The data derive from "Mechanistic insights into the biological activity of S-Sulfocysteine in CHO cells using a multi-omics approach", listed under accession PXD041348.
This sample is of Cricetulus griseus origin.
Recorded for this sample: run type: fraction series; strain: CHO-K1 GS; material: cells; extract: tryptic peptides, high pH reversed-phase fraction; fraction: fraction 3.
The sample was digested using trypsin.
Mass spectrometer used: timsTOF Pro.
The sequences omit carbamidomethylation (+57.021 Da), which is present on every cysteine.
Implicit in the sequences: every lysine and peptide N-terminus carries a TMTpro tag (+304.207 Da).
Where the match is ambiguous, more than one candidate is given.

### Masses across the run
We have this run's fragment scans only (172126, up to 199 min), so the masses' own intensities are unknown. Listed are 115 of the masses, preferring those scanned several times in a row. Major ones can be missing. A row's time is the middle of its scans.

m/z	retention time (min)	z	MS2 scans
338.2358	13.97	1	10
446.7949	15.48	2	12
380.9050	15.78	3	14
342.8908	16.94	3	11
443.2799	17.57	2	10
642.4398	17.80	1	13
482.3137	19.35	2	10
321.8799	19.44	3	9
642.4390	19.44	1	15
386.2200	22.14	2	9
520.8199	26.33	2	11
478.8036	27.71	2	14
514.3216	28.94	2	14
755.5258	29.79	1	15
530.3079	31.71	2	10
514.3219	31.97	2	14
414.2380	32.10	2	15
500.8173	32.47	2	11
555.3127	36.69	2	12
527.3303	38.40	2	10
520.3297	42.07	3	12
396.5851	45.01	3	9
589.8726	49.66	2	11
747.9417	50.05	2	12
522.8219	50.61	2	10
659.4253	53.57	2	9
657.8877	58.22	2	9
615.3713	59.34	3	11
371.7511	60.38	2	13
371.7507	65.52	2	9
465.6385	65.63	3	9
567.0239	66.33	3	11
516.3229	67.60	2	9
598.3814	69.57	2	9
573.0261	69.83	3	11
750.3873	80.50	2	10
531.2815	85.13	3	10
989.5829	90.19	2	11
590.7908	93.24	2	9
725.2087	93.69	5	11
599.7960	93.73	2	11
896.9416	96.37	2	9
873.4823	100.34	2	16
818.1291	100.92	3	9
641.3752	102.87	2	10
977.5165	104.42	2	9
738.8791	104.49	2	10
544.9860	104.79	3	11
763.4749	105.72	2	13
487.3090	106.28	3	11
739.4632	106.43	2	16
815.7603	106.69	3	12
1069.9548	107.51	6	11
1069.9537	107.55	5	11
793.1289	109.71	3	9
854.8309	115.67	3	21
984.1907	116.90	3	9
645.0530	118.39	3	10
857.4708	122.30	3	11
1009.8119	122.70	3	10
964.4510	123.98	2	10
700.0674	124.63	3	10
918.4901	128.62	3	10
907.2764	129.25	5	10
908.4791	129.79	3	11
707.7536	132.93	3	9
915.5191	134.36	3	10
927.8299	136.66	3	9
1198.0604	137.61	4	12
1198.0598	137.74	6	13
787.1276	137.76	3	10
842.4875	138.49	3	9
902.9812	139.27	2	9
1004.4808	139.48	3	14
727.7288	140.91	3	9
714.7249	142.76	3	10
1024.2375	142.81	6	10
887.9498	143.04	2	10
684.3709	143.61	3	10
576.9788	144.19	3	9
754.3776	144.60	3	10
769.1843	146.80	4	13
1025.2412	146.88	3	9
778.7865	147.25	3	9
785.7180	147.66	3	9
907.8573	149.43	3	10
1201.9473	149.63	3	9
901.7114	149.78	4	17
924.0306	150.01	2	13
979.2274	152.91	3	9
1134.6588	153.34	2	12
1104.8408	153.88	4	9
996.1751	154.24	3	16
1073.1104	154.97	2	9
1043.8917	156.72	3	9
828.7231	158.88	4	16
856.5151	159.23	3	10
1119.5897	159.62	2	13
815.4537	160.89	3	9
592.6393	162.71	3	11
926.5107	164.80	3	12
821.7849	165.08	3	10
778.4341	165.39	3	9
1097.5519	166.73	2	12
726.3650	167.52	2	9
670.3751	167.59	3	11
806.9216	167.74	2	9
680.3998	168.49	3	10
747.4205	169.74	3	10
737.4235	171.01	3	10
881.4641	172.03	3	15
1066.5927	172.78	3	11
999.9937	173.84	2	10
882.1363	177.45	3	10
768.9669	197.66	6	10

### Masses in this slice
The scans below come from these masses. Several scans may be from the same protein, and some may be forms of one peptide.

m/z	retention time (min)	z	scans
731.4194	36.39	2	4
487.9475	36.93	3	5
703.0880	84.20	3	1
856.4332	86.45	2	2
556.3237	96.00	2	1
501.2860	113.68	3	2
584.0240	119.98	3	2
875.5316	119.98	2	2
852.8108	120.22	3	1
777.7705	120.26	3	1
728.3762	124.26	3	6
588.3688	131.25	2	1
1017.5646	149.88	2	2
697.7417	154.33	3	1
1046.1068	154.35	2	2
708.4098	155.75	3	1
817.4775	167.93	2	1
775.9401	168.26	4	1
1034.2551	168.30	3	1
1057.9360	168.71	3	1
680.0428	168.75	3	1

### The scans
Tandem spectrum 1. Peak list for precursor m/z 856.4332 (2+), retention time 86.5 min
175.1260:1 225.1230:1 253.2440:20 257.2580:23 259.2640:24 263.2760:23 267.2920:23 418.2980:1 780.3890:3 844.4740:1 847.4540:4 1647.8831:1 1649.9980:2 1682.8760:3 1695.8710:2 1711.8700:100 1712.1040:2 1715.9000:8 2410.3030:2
Peaks accounted for: 418.30 = b1 | 780.39 = b4 | 1711.87 = parent
Top hit: LCSDSCFSK (strong, 90%)
Source protein: Zinc finger MYM-type protein 3 isoform X1 (Zmym3, A0A8C2LDD1)

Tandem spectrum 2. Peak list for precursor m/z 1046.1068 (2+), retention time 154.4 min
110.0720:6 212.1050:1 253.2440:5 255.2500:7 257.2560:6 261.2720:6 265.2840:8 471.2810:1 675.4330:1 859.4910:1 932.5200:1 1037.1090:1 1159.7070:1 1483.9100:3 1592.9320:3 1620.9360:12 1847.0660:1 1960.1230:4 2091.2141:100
Peaks accounted for: 110.07 = imm H | 471.28 = y4 | 675.43 = b4 | 859.49 = b15++ | 932.52 = y8 | 1037.11 = parent-H2O++ | 1159.71 = b10 | 1620.94 = b14 | 1847.07 = b16 | 1960.12 = b17 | 2091.21 = parent
Top hit: GVTIASGGVLPNIHPELL (strong, 90%)
Source protein: a variant or close relative of Histone H4 (I79_012827, G3HPV6)

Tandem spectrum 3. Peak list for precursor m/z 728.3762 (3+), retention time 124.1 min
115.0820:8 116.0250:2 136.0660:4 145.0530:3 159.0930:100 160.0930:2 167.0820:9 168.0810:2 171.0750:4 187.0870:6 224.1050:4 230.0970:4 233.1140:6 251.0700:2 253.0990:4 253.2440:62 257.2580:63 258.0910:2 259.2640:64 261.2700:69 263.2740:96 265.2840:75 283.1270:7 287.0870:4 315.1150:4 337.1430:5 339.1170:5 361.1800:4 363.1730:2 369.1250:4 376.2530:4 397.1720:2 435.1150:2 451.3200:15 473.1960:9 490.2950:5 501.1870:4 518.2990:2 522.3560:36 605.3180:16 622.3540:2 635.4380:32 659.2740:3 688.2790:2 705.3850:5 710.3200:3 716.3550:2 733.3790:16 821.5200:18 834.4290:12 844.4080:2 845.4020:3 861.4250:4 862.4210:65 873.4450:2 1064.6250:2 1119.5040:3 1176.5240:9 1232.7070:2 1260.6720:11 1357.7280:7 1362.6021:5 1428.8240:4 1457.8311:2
Peaks accounted for: 159.09 = imm W | 376.25 = b1 | 451.32 = y1 | 490.30 = b2 | 501.19 = internal PCGW | 522.36 = y2 | 605.32 = b3 | 635.44 = y3 | 705.39 = a4 | 716.36 = b4-NH3 | 733.38 = b4 | 821.52 = y4 | 834.43 = a5 | 844.41 = b5-H2O | 845.40 = b5-NH3 | 862.42 = b5 | 1064.63 = y6 | 1119.50 = b7 | 1176.52 = b8 | 1362.60 = b9
Top hit: ANDQEPCGWWLAK (very strong, 99%)
Source protein: RNA-binding protein FXR1 (FXR1, O70523)

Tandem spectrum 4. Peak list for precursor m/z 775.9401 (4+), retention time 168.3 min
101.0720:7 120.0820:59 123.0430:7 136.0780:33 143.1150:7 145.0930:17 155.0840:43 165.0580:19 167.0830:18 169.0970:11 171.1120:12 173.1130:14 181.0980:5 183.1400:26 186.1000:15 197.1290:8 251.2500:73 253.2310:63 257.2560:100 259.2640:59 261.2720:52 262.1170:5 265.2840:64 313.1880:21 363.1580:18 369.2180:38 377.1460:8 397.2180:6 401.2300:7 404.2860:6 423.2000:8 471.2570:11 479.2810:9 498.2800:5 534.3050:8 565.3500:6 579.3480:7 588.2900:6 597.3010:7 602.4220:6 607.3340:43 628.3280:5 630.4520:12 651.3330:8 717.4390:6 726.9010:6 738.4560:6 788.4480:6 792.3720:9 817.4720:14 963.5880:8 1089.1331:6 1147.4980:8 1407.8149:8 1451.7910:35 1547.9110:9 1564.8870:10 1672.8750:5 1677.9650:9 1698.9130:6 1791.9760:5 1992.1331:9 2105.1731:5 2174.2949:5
Peaks accounted for: 101.07 = imm Q | 471.26 = y4 | 792.37 = b4 | 1451.79 = b7 | 1564.89 = b8 | 1677.97 = b9 | 1791.98 = b11 | 1992.13 = b13 | 2105.17 = b14
Top hit: NDEELNKLLGGVTIAQGGVLPNIQ (very weak, 35%)
Source protein: a variant or close relative of Histone H4 (I79_012827, G3HPV6), if the peptide is right

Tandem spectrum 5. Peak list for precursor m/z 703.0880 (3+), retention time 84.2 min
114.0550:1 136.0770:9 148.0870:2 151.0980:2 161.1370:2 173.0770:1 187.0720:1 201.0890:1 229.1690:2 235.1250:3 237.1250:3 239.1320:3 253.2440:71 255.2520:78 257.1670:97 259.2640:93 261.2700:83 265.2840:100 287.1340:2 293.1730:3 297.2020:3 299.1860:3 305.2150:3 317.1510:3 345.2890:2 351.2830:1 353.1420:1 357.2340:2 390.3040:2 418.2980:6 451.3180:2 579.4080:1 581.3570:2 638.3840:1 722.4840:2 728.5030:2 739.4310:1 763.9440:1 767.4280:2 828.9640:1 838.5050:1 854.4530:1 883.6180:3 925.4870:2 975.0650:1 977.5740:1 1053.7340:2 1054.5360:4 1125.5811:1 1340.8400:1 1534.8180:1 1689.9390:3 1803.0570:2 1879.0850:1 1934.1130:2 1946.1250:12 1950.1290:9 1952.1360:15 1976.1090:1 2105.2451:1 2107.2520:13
Peaks accounted for: 136.08 = imm Y | 305.22 = cleaved tag | 390.30 = a1 | 418.30 = b1 | 451.32 = y1 | 581.36 = b2 | 638.38 = b3 | 739.43 = a4 | 763.94 = y9++ | 767.43 = b4 | 828.96 = b10++ | 854.45 = b5 | 883.62 = y2 | 925.49 = b6 | 1053.73 = y4 | 1054.54 = b7 | 1125.58 = b8 | 1340.84 = y7 | 1689.94 = y10 | 2107.25 = parent
Top hit: IYGESAEAVKK (strong, 90%)
Source protein: RNA-binding protein FXR1 (FXR1, O70523)

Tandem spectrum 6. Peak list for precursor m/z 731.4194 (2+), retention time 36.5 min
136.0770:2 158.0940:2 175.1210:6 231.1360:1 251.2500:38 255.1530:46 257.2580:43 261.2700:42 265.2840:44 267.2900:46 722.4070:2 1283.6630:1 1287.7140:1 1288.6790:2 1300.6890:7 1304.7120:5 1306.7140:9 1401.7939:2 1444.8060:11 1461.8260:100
Peaks accounted for: 136.08 = imm Y | 158.09 = y1-NH3 | 175.12 = y1 | 722.41 = parent-H2O++ | 1287.71 = b6 | 1461.83 = parent
Top hit: KGNYSER (weak, 60%)
Source protein: Histone H4 (I79_012827, G3HPV6), if the peptide is right

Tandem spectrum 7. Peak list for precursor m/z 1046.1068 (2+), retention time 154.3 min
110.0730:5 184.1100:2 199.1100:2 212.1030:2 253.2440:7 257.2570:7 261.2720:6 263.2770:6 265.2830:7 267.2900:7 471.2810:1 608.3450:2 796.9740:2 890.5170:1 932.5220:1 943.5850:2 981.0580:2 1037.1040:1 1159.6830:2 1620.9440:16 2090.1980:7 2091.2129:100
The same precursor as scan 2 and at about the same time. The peaks in common include that scan's b10, b14, y4 and y8.
Peaks accounted for: 110.07 = imm H | 471.28 = y4 | 608.35 = y5 | 890.52 = b7 | 932.52 = y8 | 1037.10 = parent-H2O++ | 1159.68 = b10 | 1620.94 = b14 | 2091.21 = parent
Top hit: GVTIASGGVLPNIHPELL (weak, 60%)
Source protein: a variant or close relative of Histone H4 (I79_012827, G3HPV6), if the peptide is right

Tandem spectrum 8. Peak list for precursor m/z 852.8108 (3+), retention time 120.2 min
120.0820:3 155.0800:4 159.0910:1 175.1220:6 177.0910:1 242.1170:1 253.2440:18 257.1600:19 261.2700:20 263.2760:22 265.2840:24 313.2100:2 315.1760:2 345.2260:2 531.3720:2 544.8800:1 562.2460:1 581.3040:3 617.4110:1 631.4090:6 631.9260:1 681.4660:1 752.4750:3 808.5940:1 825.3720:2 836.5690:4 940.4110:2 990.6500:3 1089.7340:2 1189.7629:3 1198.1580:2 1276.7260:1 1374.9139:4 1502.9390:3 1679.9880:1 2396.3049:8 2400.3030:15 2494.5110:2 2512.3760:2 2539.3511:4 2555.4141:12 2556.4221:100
Peaks accounted for: 120.08 = imm F | 175.12 = y1 | 581.30 = y5 | 631.41 = b7++ | 752.48 = b9++ | 808.59 = a2 | 825.37 = y7 | 836.57 = b2 | 940.41 = y8 | 990.65 = b4 | 1089.73 = b5 | 1374.91 = b8 | 2556.42 = parent
Top hit: KVPGVTAIELDEDTGTFR (strong, 90%)
Source protein: RNA-binding protein FXR1 (FXR1, O70523)

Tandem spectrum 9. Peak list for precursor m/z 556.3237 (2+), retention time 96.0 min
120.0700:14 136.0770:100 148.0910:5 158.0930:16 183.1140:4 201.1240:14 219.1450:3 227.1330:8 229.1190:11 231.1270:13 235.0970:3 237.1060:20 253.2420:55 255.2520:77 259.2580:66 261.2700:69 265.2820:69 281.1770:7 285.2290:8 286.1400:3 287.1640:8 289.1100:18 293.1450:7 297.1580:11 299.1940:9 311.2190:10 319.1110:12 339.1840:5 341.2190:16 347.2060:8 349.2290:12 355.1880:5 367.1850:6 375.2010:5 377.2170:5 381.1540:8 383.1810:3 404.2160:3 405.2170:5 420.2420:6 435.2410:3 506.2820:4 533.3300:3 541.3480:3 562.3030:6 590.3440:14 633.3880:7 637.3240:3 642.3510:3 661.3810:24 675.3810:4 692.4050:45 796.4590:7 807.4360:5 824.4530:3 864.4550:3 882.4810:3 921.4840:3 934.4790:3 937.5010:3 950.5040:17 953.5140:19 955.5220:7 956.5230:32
Peaks accounted for: 136.08 = imm Y | 158.09 = y1-NH3 | 420.24 = b1 | 533.33 = b2 | 562.30 = y5-NH3 | 590.34 = b3 | 633.39 = a4 | 661.38 = b4 | 675.38 = y6-NH3 | 692.41 = y6 | 824.45 = b5
Top hit: DLGAYLR (strong, 95%)
Source protein: Mitochondrial nucleoid factor 1 (LOC100773172, G3I6V1)

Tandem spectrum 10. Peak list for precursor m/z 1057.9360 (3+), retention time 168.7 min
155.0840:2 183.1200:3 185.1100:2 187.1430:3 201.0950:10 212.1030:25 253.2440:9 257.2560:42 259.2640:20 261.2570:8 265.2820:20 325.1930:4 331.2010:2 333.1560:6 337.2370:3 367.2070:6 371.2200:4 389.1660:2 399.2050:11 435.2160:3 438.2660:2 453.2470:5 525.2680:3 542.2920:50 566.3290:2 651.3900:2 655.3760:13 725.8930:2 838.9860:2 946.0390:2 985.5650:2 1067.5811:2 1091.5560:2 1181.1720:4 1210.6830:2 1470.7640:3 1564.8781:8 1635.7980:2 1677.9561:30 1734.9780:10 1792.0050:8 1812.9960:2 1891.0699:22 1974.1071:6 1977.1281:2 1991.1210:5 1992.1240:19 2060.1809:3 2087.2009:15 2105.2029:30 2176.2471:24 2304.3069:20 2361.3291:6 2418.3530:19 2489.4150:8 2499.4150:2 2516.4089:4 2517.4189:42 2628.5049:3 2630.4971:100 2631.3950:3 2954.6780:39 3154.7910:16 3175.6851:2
Peaks accounted for: 212.10 = internal PN | 331.20 = y3 | 453.25 = internal PNIQ | 525.27 = y5-NH3 | 542.29 = y5 | 655.38 = y6 | 946.04 = b12++ | 1067.58 = y11 | 1181.17 = b17++ | 1564.88 = b8 | 1677.96 = b9 | 1734.98 = b10 | 1792.01 = b11 | 1891.07 = b12 | 1974.11 = b13-H2O | 1992.12 = b13 | 2087.20 = b14-H2O | 2105.20 = b14 | 2176.25 = b15 | 2304.31 = b16 | 2361.33 = b17 | 2418.35 = b18 | 2489.42 = a19 | 2499.42 = b19-H2O | 2517.42 = b19 | 2630.50 = b20 | 2954.68 = b23
Top hit: NDEELNKLLGGVTIAQGGVLPNIQA (very strong, 99%)
Source protein: a variant or close relative of Histone H4 (I79_012827, G3HPV6)

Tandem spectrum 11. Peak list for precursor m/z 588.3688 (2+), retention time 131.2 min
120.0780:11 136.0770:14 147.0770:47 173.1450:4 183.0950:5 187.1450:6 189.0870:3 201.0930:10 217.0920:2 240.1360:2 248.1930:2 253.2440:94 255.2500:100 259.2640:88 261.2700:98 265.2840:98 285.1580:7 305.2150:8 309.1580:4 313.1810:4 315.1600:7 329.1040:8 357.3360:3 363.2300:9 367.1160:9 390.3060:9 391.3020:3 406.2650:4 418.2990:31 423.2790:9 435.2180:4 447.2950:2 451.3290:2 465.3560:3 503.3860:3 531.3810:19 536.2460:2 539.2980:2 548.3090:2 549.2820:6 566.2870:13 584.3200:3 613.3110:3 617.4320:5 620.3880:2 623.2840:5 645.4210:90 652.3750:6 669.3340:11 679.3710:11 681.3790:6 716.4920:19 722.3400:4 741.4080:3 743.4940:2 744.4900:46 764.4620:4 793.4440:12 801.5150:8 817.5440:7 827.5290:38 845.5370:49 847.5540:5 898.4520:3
Peaks accounted for: 147.08 = y1 | 305.22 = cleaved tag | 390.31 = a1 | 418.30 = b1 | 503.39 = a2 | 531.38 = b2 | 617.43 = a4 | 645.42 = b4 | 716.49 = a5 | 741.41 = y8-NH3 | 744.49 = b5 | 817.54 = a6 | 827.53 = b6-H2O | 845.54 = b6
Top hit: LLGGVTIAQ (very strong, 98%)
Source protein: a variant or close relative of Histone H4 (I79_012827, G3HPV6)

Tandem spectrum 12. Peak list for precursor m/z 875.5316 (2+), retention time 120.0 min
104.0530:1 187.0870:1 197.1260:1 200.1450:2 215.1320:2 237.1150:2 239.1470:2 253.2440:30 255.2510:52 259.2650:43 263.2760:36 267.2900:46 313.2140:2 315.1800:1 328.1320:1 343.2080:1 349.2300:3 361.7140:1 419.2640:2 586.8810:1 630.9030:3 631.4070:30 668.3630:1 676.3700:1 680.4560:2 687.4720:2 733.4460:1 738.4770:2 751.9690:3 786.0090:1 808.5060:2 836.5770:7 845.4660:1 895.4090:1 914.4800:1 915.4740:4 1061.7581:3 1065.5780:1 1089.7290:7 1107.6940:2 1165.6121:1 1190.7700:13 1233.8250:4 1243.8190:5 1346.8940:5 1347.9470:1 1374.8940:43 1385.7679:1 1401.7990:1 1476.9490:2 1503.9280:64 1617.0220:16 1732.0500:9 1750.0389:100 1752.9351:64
Relative to scan 8, this peptide measures about 806.36 Da lighter. The peaks in common include scan 8's b2, b5, b7++ and b8.
Peaks accounted for: 586.88 = b6-H2O++ | 631.41 = b7++ | 836.58 = b2 | 914.48 = y9 | 1089.73 = b5 | 1190.77 = b6 | 1346.89 = a8 | 1374.89 = b8 | 1503.93 = b9 | 1617.02 = b10
Top hit: KVPGVTAIELD (very strong, 99%)
Source protein: RNA-binding protein FXR1 (FXR1, O70523)

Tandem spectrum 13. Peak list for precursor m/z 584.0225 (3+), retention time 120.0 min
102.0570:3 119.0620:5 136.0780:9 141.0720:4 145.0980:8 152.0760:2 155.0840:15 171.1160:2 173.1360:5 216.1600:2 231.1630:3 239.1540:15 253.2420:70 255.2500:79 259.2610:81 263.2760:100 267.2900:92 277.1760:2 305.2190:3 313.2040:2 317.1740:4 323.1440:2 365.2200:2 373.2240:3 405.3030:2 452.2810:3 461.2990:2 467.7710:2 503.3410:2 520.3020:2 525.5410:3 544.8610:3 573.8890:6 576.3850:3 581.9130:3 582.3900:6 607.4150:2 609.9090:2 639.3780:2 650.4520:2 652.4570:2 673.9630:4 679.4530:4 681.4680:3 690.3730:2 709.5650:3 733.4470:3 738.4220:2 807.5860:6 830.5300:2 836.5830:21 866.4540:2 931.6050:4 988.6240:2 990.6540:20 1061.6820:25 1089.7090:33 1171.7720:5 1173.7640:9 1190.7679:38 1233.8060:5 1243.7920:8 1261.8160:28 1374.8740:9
Same neutral mass as scan 12, at another charge and at about the same time. Shared peaks include that scan's b2, b5, b6 and b8.
Peaks accounted for: 836.58 = b2 | 990.65 = b4 | 1089.71 = b5 | 1173.76 = b6-NH3 | 1190.77 = b6 | 1233.81 = a7 | 1243.79 = b7-H2O | 1261.82 = b7 | 1374.87 = b8
Top hit: KVPGVTAIELD (strong, 95%)
Source protein: RNA-binding protein FXR1 (FXR1, O70523)

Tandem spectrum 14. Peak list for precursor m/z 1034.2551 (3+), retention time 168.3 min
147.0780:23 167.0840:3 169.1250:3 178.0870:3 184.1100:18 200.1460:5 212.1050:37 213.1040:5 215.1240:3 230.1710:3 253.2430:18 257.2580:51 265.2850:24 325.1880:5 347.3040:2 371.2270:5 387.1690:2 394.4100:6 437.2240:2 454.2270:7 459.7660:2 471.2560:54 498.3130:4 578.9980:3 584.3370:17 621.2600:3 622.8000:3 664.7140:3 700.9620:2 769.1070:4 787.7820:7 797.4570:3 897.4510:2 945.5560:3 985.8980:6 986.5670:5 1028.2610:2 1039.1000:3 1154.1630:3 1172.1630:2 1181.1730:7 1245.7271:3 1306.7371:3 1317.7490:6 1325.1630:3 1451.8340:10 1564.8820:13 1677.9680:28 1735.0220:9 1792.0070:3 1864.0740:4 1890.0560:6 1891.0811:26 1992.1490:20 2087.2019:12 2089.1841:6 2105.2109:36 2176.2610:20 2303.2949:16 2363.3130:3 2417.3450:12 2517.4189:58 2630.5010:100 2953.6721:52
Against scan 10, the neutral mass is about 71.04 Da lighter. Recurring here: scan 10's b11, b12, b13, b14, b15, b17++, b19 and b20. Moved by the same mass: scan 10's y5 to 471.26 (y4 here), y6 to 584.34 (y5 here).
Peaks accounted for: 147.08 = y1 | 184.11 = internal PN-CO | 212.11 = internal PN | 325.19 = internal LPN | 371.23 = internal GVTI | 454.23 = y4-NH3 | 471.26 = y4 | 584.34 = y5 | 797.46 = y8 | 1028.26 = parent-H2O+++ | 1172.16 = b17-H2O++ | 1181.17 = b17++ | 1306.74 = b20-H2O++ | 1564.88 = b8 | 1677.97 = b9 | 1792.01 = b11 | 1891.08 = b12 | 1992.15 = b13 | 2087.20 = b14-H2O | 2105.21 = b14 | 2176.26 = b15 | 2517.42 = b19 | 2630.50 = b20
Top hit: NDEELNKLLGGVTIAQGGVLPNIQ (very strong, 99%)
Source protein: a variant or close relative of Histone H4 (I79_012827, G3HPV6)

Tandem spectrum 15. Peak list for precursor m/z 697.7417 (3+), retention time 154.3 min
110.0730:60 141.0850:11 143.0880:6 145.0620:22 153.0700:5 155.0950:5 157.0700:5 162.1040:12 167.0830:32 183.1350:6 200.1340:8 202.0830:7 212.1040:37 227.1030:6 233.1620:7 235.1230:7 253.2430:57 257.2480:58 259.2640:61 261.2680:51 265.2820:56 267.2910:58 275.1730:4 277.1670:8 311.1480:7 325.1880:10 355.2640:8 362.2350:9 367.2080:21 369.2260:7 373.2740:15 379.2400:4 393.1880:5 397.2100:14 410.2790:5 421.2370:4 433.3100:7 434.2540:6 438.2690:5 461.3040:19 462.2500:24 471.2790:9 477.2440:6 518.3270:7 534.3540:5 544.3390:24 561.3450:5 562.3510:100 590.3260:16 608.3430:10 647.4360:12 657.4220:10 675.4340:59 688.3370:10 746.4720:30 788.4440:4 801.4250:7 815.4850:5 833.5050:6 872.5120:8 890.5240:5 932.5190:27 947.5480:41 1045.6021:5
Same neutral mass as scan 2, in a different charge state and at about the same time. The peaks in common include scan 2's b4, y4 and y8.
Peaks accounted for: 110.07 = imm H | 202.08 = internal SGG | 325.19 = internal LPN | 362.24 = b1 | 433.31 = a2 | 438.27 = internal LPNI | 461.30 = b2 | 471.28 = y4 | 477.24 = internal IHPE | 534.35 = a3 | 544.34 = b3-H2O | 562.35 = b3 | 590.33 = y5-H2O | 608.34 = y5 | 647.44 = a4 | 657.42 = b4-H2O | 675.43 = b4 | 688.34 = internal PNIHPE | 746.47 = b5 | 833.51 = b6 | 872.51 = b7-H2O | 890.52 = b7 | 932.52 = y8 | 947.55 = b8 | 1045.60 = y9
Top hit: GVTIASGGVLPNIHPELL (very strong, 99%)
Source protein: a variant or close relative of Histone H4 (I79_012827, G3HPV6)

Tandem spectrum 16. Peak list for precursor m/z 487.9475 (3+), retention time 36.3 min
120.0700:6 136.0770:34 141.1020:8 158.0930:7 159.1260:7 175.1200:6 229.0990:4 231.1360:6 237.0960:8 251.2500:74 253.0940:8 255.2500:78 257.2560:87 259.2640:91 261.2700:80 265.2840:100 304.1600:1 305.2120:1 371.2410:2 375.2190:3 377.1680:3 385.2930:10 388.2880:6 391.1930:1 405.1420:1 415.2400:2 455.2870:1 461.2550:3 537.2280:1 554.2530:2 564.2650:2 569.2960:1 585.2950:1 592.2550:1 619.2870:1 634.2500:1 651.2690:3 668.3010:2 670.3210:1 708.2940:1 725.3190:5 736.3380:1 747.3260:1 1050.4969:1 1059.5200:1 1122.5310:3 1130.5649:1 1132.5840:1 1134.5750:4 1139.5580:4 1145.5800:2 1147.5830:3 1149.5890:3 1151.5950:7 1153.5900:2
Peaks accounted for: 136.08 = imm Y | 158.09 = y1-NH3 | 175.12 = y1 | 304.16 = y2 | 305.21 = cleaved tag | 391.19 = y3 | 537.23 = y4-NH3 | 554.25 = y4 | 651.27 = y5-NH3 | 668.30 = y5 | 708.29 = y6-NH3 | 725.32 = y6
Top hit: KGNYSER (strong, 90%)
Source protein: Histone H4 (I79_012827, G3HPV6)

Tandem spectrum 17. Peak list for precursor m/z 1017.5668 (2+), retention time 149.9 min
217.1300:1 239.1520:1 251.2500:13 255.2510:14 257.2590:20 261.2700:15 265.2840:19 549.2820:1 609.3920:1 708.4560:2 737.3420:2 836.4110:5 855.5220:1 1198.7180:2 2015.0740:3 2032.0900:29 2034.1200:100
Peaks accounted for: 549.28 = b2 | 609.39 = y3 | 708.46 = y4 | 737.34 = b4 | 836.41 = b5 | 855.52 = y5 | 1198.72 = y8 | 2034.12 = parent
Top hit: EDGMVPFVFVGTK (strong, 90%)
Source protein: RNA-binding protein FXR1 (FXR1, O70523)

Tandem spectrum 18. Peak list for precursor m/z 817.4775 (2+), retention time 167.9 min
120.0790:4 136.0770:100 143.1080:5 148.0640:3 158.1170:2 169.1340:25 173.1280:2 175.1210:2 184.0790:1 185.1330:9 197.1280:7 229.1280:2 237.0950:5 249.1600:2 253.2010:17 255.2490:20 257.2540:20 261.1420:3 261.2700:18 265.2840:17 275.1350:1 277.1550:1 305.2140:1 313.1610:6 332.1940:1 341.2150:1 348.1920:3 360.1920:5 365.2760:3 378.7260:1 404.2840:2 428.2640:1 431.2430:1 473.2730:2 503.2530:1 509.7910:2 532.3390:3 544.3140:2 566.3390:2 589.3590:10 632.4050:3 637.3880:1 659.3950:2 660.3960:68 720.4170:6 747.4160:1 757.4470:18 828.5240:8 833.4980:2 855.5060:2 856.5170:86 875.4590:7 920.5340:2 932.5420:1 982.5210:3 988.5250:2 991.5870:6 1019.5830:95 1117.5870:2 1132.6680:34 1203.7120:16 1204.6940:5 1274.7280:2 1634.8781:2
Peaks accounted for: 136.08 = imm Y | 169.13 = internal PV-CO | 197.13 = internal PV | 249.16 = internal YL-CO | 261.14 = y2 | 277.16 = internal YL | 305.21 = cleaved tag | 348.19 = internal YLA | 360.19 = internal PVY | 404.28 = b1 | 431.24 = y4 | 473.27 = internal PVYL | 532.34 = b3 | 544.31 = internal PVYLA | 589.36 = b4 | 632.41 = a5 | 660.40 = b5 | 757.45 = b6 | 828.52 = a7 | 856.52 = b7 | 991.59 = a8 | 1019.58 = b8 | 1132.67 = b9 | 1203.71 = b10 | 1274.73 = b11
Top hit: VGAGAPVYLAAVLE (very strong, 99%)
Source protein: Histone H4 (I79_012827, G3HPV6)

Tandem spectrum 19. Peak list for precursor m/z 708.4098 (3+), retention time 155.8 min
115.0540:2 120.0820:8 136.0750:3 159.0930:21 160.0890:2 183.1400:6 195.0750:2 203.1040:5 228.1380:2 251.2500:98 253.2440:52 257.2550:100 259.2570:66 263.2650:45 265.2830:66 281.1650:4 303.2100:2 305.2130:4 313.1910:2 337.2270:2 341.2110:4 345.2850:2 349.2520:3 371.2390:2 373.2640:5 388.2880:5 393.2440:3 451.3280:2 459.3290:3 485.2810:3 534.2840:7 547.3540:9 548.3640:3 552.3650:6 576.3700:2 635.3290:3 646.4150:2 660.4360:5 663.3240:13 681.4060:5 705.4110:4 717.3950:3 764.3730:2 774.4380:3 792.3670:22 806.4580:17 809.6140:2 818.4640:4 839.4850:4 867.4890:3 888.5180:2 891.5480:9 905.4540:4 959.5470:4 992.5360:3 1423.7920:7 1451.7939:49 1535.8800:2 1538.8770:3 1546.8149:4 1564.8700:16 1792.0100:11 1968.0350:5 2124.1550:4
Peaks accounted for: 305.21 = cleaved tag | 534.28 = b2 | 635.33 = a3 | 663.32 = b3 | 717.40 = b7-H2O++ | 764.37 = a4 | 774.44 = b8-NH3++ | 792.37 = b4 | 839.49 = b9++ | 905.45 = b5 | 1423.79 = a7 | 1451.79 = b7 | 1564.87 = b8 | 1792.01 = b11
Top hit: NDEELNKLLGGVTI (very strong, 99%)
Source protein: a variant or close relative of Histone H4 (I79_012827, G3HPV6)

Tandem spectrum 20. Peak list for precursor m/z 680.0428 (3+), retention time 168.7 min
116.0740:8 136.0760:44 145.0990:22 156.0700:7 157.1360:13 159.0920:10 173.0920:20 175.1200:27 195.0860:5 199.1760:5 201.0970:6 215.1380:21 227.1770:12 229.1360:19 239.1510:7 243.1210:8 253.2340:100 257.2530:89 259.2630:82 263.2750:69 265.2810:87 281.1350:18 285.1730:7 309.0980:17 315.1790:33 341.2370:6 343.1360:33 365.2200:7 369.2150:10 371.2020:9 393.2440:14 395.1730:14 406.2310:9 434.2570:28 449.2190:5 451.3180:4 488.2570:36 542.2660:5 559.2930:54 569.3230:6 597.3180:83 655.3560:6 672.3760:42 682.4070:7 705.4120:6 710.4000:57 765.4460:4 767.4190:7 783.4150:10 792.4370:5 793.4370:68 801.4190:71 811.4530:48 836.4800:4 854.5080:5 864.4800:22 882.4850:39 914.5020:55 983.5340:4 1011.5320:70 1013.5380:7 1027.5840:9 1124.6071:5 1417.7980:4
Peaks accounted for: 136.08 = imm Y | 173.09 = internal TA | 175.12 = y1 | 215.14 = internal LT | 227.18 = internal IL | 434.26 = b1 | 488.26 = y5 | 542.27 = y6-NH3 | 559.29 = y6 | 569.32 = a2 | 597.32 = b2 | 655.36 = y7-NH3 | 672.38 = y7 | 682.41 = a3 | 710.40 = b3 | 783.42 = y8-H2O | 793.44 = b4-H2O | 801.42 = y8 | 811.45 = b4 | 864.48 = b5-H2O | 882.49 = b5 | 914.50 = y9 | 983.53 = a6 | 1011.53 = b6 | 1027.58 = y10 | 1124.61 = b7
Top hit: EYLTAEILELAGNAAR (very strong, 99%)
Source protein: Histone H4 (I79_012827, G3HPV6)

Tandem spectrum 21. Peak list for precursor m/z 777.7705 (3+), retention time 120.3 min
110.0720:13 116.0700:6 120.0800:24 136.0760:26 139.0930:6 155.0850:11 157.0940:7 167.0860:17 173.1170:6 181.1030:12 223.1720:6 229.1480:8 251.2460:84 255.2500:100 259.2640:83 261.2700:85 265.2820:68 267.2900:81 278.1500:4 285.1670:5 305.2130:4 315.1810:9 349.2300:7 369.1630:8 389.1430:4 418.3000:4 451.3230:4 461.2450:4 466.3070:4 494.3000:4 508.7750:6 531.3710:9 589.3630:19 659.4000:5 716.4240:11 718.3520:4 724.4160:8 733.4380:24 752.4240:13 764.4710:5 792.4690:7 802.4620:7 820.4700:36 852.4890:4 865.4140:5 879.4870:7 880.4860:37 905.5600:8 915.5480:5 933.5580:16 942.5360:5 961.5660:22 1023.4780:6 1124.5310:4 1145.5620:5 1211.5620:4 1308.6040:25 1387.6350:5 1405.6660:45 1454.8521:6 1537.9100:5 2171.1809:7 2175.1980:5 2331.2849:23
Peaks accounted for: 110.07 = imm H | 120.08 = imm F | 305.21 = cleaved tag | 451.32 = y1 | 508.78 = y6++ | 659.40 = b4 | 716.42 = b5 | 764.47 = y4 | 879.49 = y5 | 942.54 = b7 | 2331.28 = parent
Top hit: PGSLGPELLFHDGQQK (weak, 60%)
Source protein: Zinc finger MYM-type protein 3 isoform X1 (Zmym3, A0A8C2LDD1), if the peptide is right

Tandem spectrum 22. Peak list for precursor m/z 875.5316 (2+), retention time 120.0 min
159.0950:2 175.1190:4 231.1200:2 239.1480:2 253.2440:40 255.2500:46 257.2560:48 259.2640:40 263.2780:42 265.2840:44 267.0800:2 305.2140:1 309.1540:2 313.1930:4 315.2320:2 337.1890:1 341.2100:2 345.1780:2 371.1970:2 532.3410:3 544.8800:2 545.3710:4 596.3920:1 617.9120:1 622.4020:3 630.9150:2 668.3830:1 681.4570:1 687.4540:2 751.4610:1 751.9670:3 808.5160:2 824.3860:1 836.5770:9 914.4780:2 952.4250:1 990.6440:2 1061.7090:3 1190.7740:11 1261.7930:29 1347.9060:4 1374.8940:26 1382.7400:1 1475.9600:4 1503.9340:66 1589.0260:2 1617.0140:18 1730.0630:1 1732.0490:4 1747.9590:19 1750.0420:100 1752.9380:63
The same precursor as scan 12 and at about the same time. Shared peaks include that scan's b2, b6, b8, b9, b10 and y9.
Peaks accounted for: 305.21 = cleaved tag | 545.37 = b5++ | 622.40 = b7-H2O++ | 836.58 = b2 | 914.48 = y9 | 990.64 = b4 | 1190.77 = b6 | 1261.79 = b7 | 1374.89 = b8 | 1503.93 = b9 | 1589.03 = a10 | 1617.01 = b10 | 1750.04 = parent
Top hit: KVPGVTAIELD (very strong, 99%)
Source protein: RNA-binding protein FXR1 (FXR1, O70523)

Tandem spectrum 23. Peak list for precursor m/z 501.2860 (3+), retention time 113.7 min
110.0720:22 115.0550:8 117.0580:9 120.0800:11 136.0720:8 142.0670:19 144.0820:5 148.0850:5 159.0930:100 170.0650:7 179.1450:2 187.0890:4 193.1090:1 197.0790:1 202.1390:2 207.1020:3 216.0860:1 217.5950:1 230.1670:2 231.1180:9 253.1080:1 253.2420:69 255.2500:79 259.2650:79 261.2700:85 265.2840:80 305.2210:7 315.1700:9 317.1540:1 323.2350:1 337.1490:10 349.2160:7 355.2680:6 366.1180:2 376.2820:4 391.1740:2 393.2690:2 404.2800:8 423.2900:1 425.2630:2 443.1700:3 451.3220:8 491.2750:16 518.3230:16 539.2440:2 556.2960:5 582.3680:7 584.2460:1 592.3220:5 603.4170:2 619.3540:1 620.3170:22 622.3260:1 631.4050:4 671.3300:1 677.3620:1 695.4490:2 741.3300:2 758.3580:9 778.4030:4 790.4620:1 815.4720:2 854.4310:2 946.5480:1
Peaks accounted for: 110.07 = imm H | 376.28 = a1 | 404.28 = b1 | 425.26 = y3 | 518.32 = b2 | 556.30 = y4 | 603.42 = a3 | 631.41 = b3 | 671.33 = y5 | 741.33 = y6-NH3 | 758.36 = y6 | 946.55 = b6
Top hit: VNILSDMHLR (strong, 90%)
Source protein: RNA-binding protein FXR1 (FXR1, O70523)

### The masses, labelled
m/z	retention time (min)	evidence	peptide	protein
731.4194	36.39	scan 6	KGNYSER (uncertain)	Histone H4 (G3HPV6), if the peptide is right
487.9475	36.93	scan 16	KGNYSER	Histone H4 (G3HPV6)
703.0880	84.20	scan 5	IYGESAEAVKK	FXR1
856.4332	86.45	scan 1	LCSDSCFSK	Zmym3
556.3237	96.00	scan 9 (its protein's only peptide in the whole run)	DLGAYLR	Mitochondrial nucleoid factor 1 (G3I6V1) (rests on one peptide)
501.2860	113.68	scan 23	VNILSDMHLR	FXR1
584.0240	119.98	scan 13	KVPGVTAIELD	FXR1
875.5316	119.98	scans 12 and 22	KVPGVTAIELD	FXR1
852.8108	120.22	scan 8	KVPGVTAIELDEDTGTFR	FXR1
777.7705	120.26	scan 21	PGSLGPELLFHDGQQK (uncertain)	Zmym3, if the peptide is right
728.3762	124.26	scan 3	ANDQEPCGWWLAK	FXR1
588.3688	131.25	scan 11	LLGGVTIAQ	a variant or close relative of Histone H4 (G3HPV6)
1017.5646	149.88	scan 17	EDGMVPFVFVGTK	FXR1
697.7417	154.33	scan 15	GVTIASGGVLPNIHPELL	a variant or close relative of Histone H4 (G3HPV6)
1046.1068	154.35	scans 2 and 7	GVTIASGGVLPNIHPELL	a variant or close relative of Histone H4 (G3HPV6)
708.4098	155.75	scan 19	NDEELNKLLGGVTI	a variant or close relative of Histone H4 (G3HPV6)
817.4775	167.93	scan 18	VGAGAPVYLAAVLE	Histone H4 (G3HPV6)
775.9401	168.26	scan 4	NDEELNKLLGGVTIAQGGVLPNIQ (only a guess)	a variant or close relative of Histone H4 (G3HPV6), if the peptide is right
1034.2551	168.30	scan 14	NDEELNKLLGGVTIAQGGVLPNIQ	a variant or close relative of Histone H4 (G3HPV6)
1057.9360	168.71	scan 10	NDEELNKLLGGVTIAQGGVLPNIQA	a variant or close relative of Histone H4 (G3HPV6)
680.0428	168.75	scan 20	EYLTAEILELAGNAAR	Histone H4 (G3HPV6)

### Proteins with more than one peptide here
- Scans 2, 10, 11, 14, 15, 16, 18, 19 and 20: 8 peptides of Histone H4 (I79_012827, G3HPV6) or of its close relatives. Scans 4, 6 and 7 may belong here too.
- Scans 3, 5, 8, 12, 13, 17, 22 and 23: 6 peptides of RNA-binding protein FXR1 (FXR1, O70523). These scans cover residues 71-83, 181-190, 246-274 and 329-341 of its 621 residues.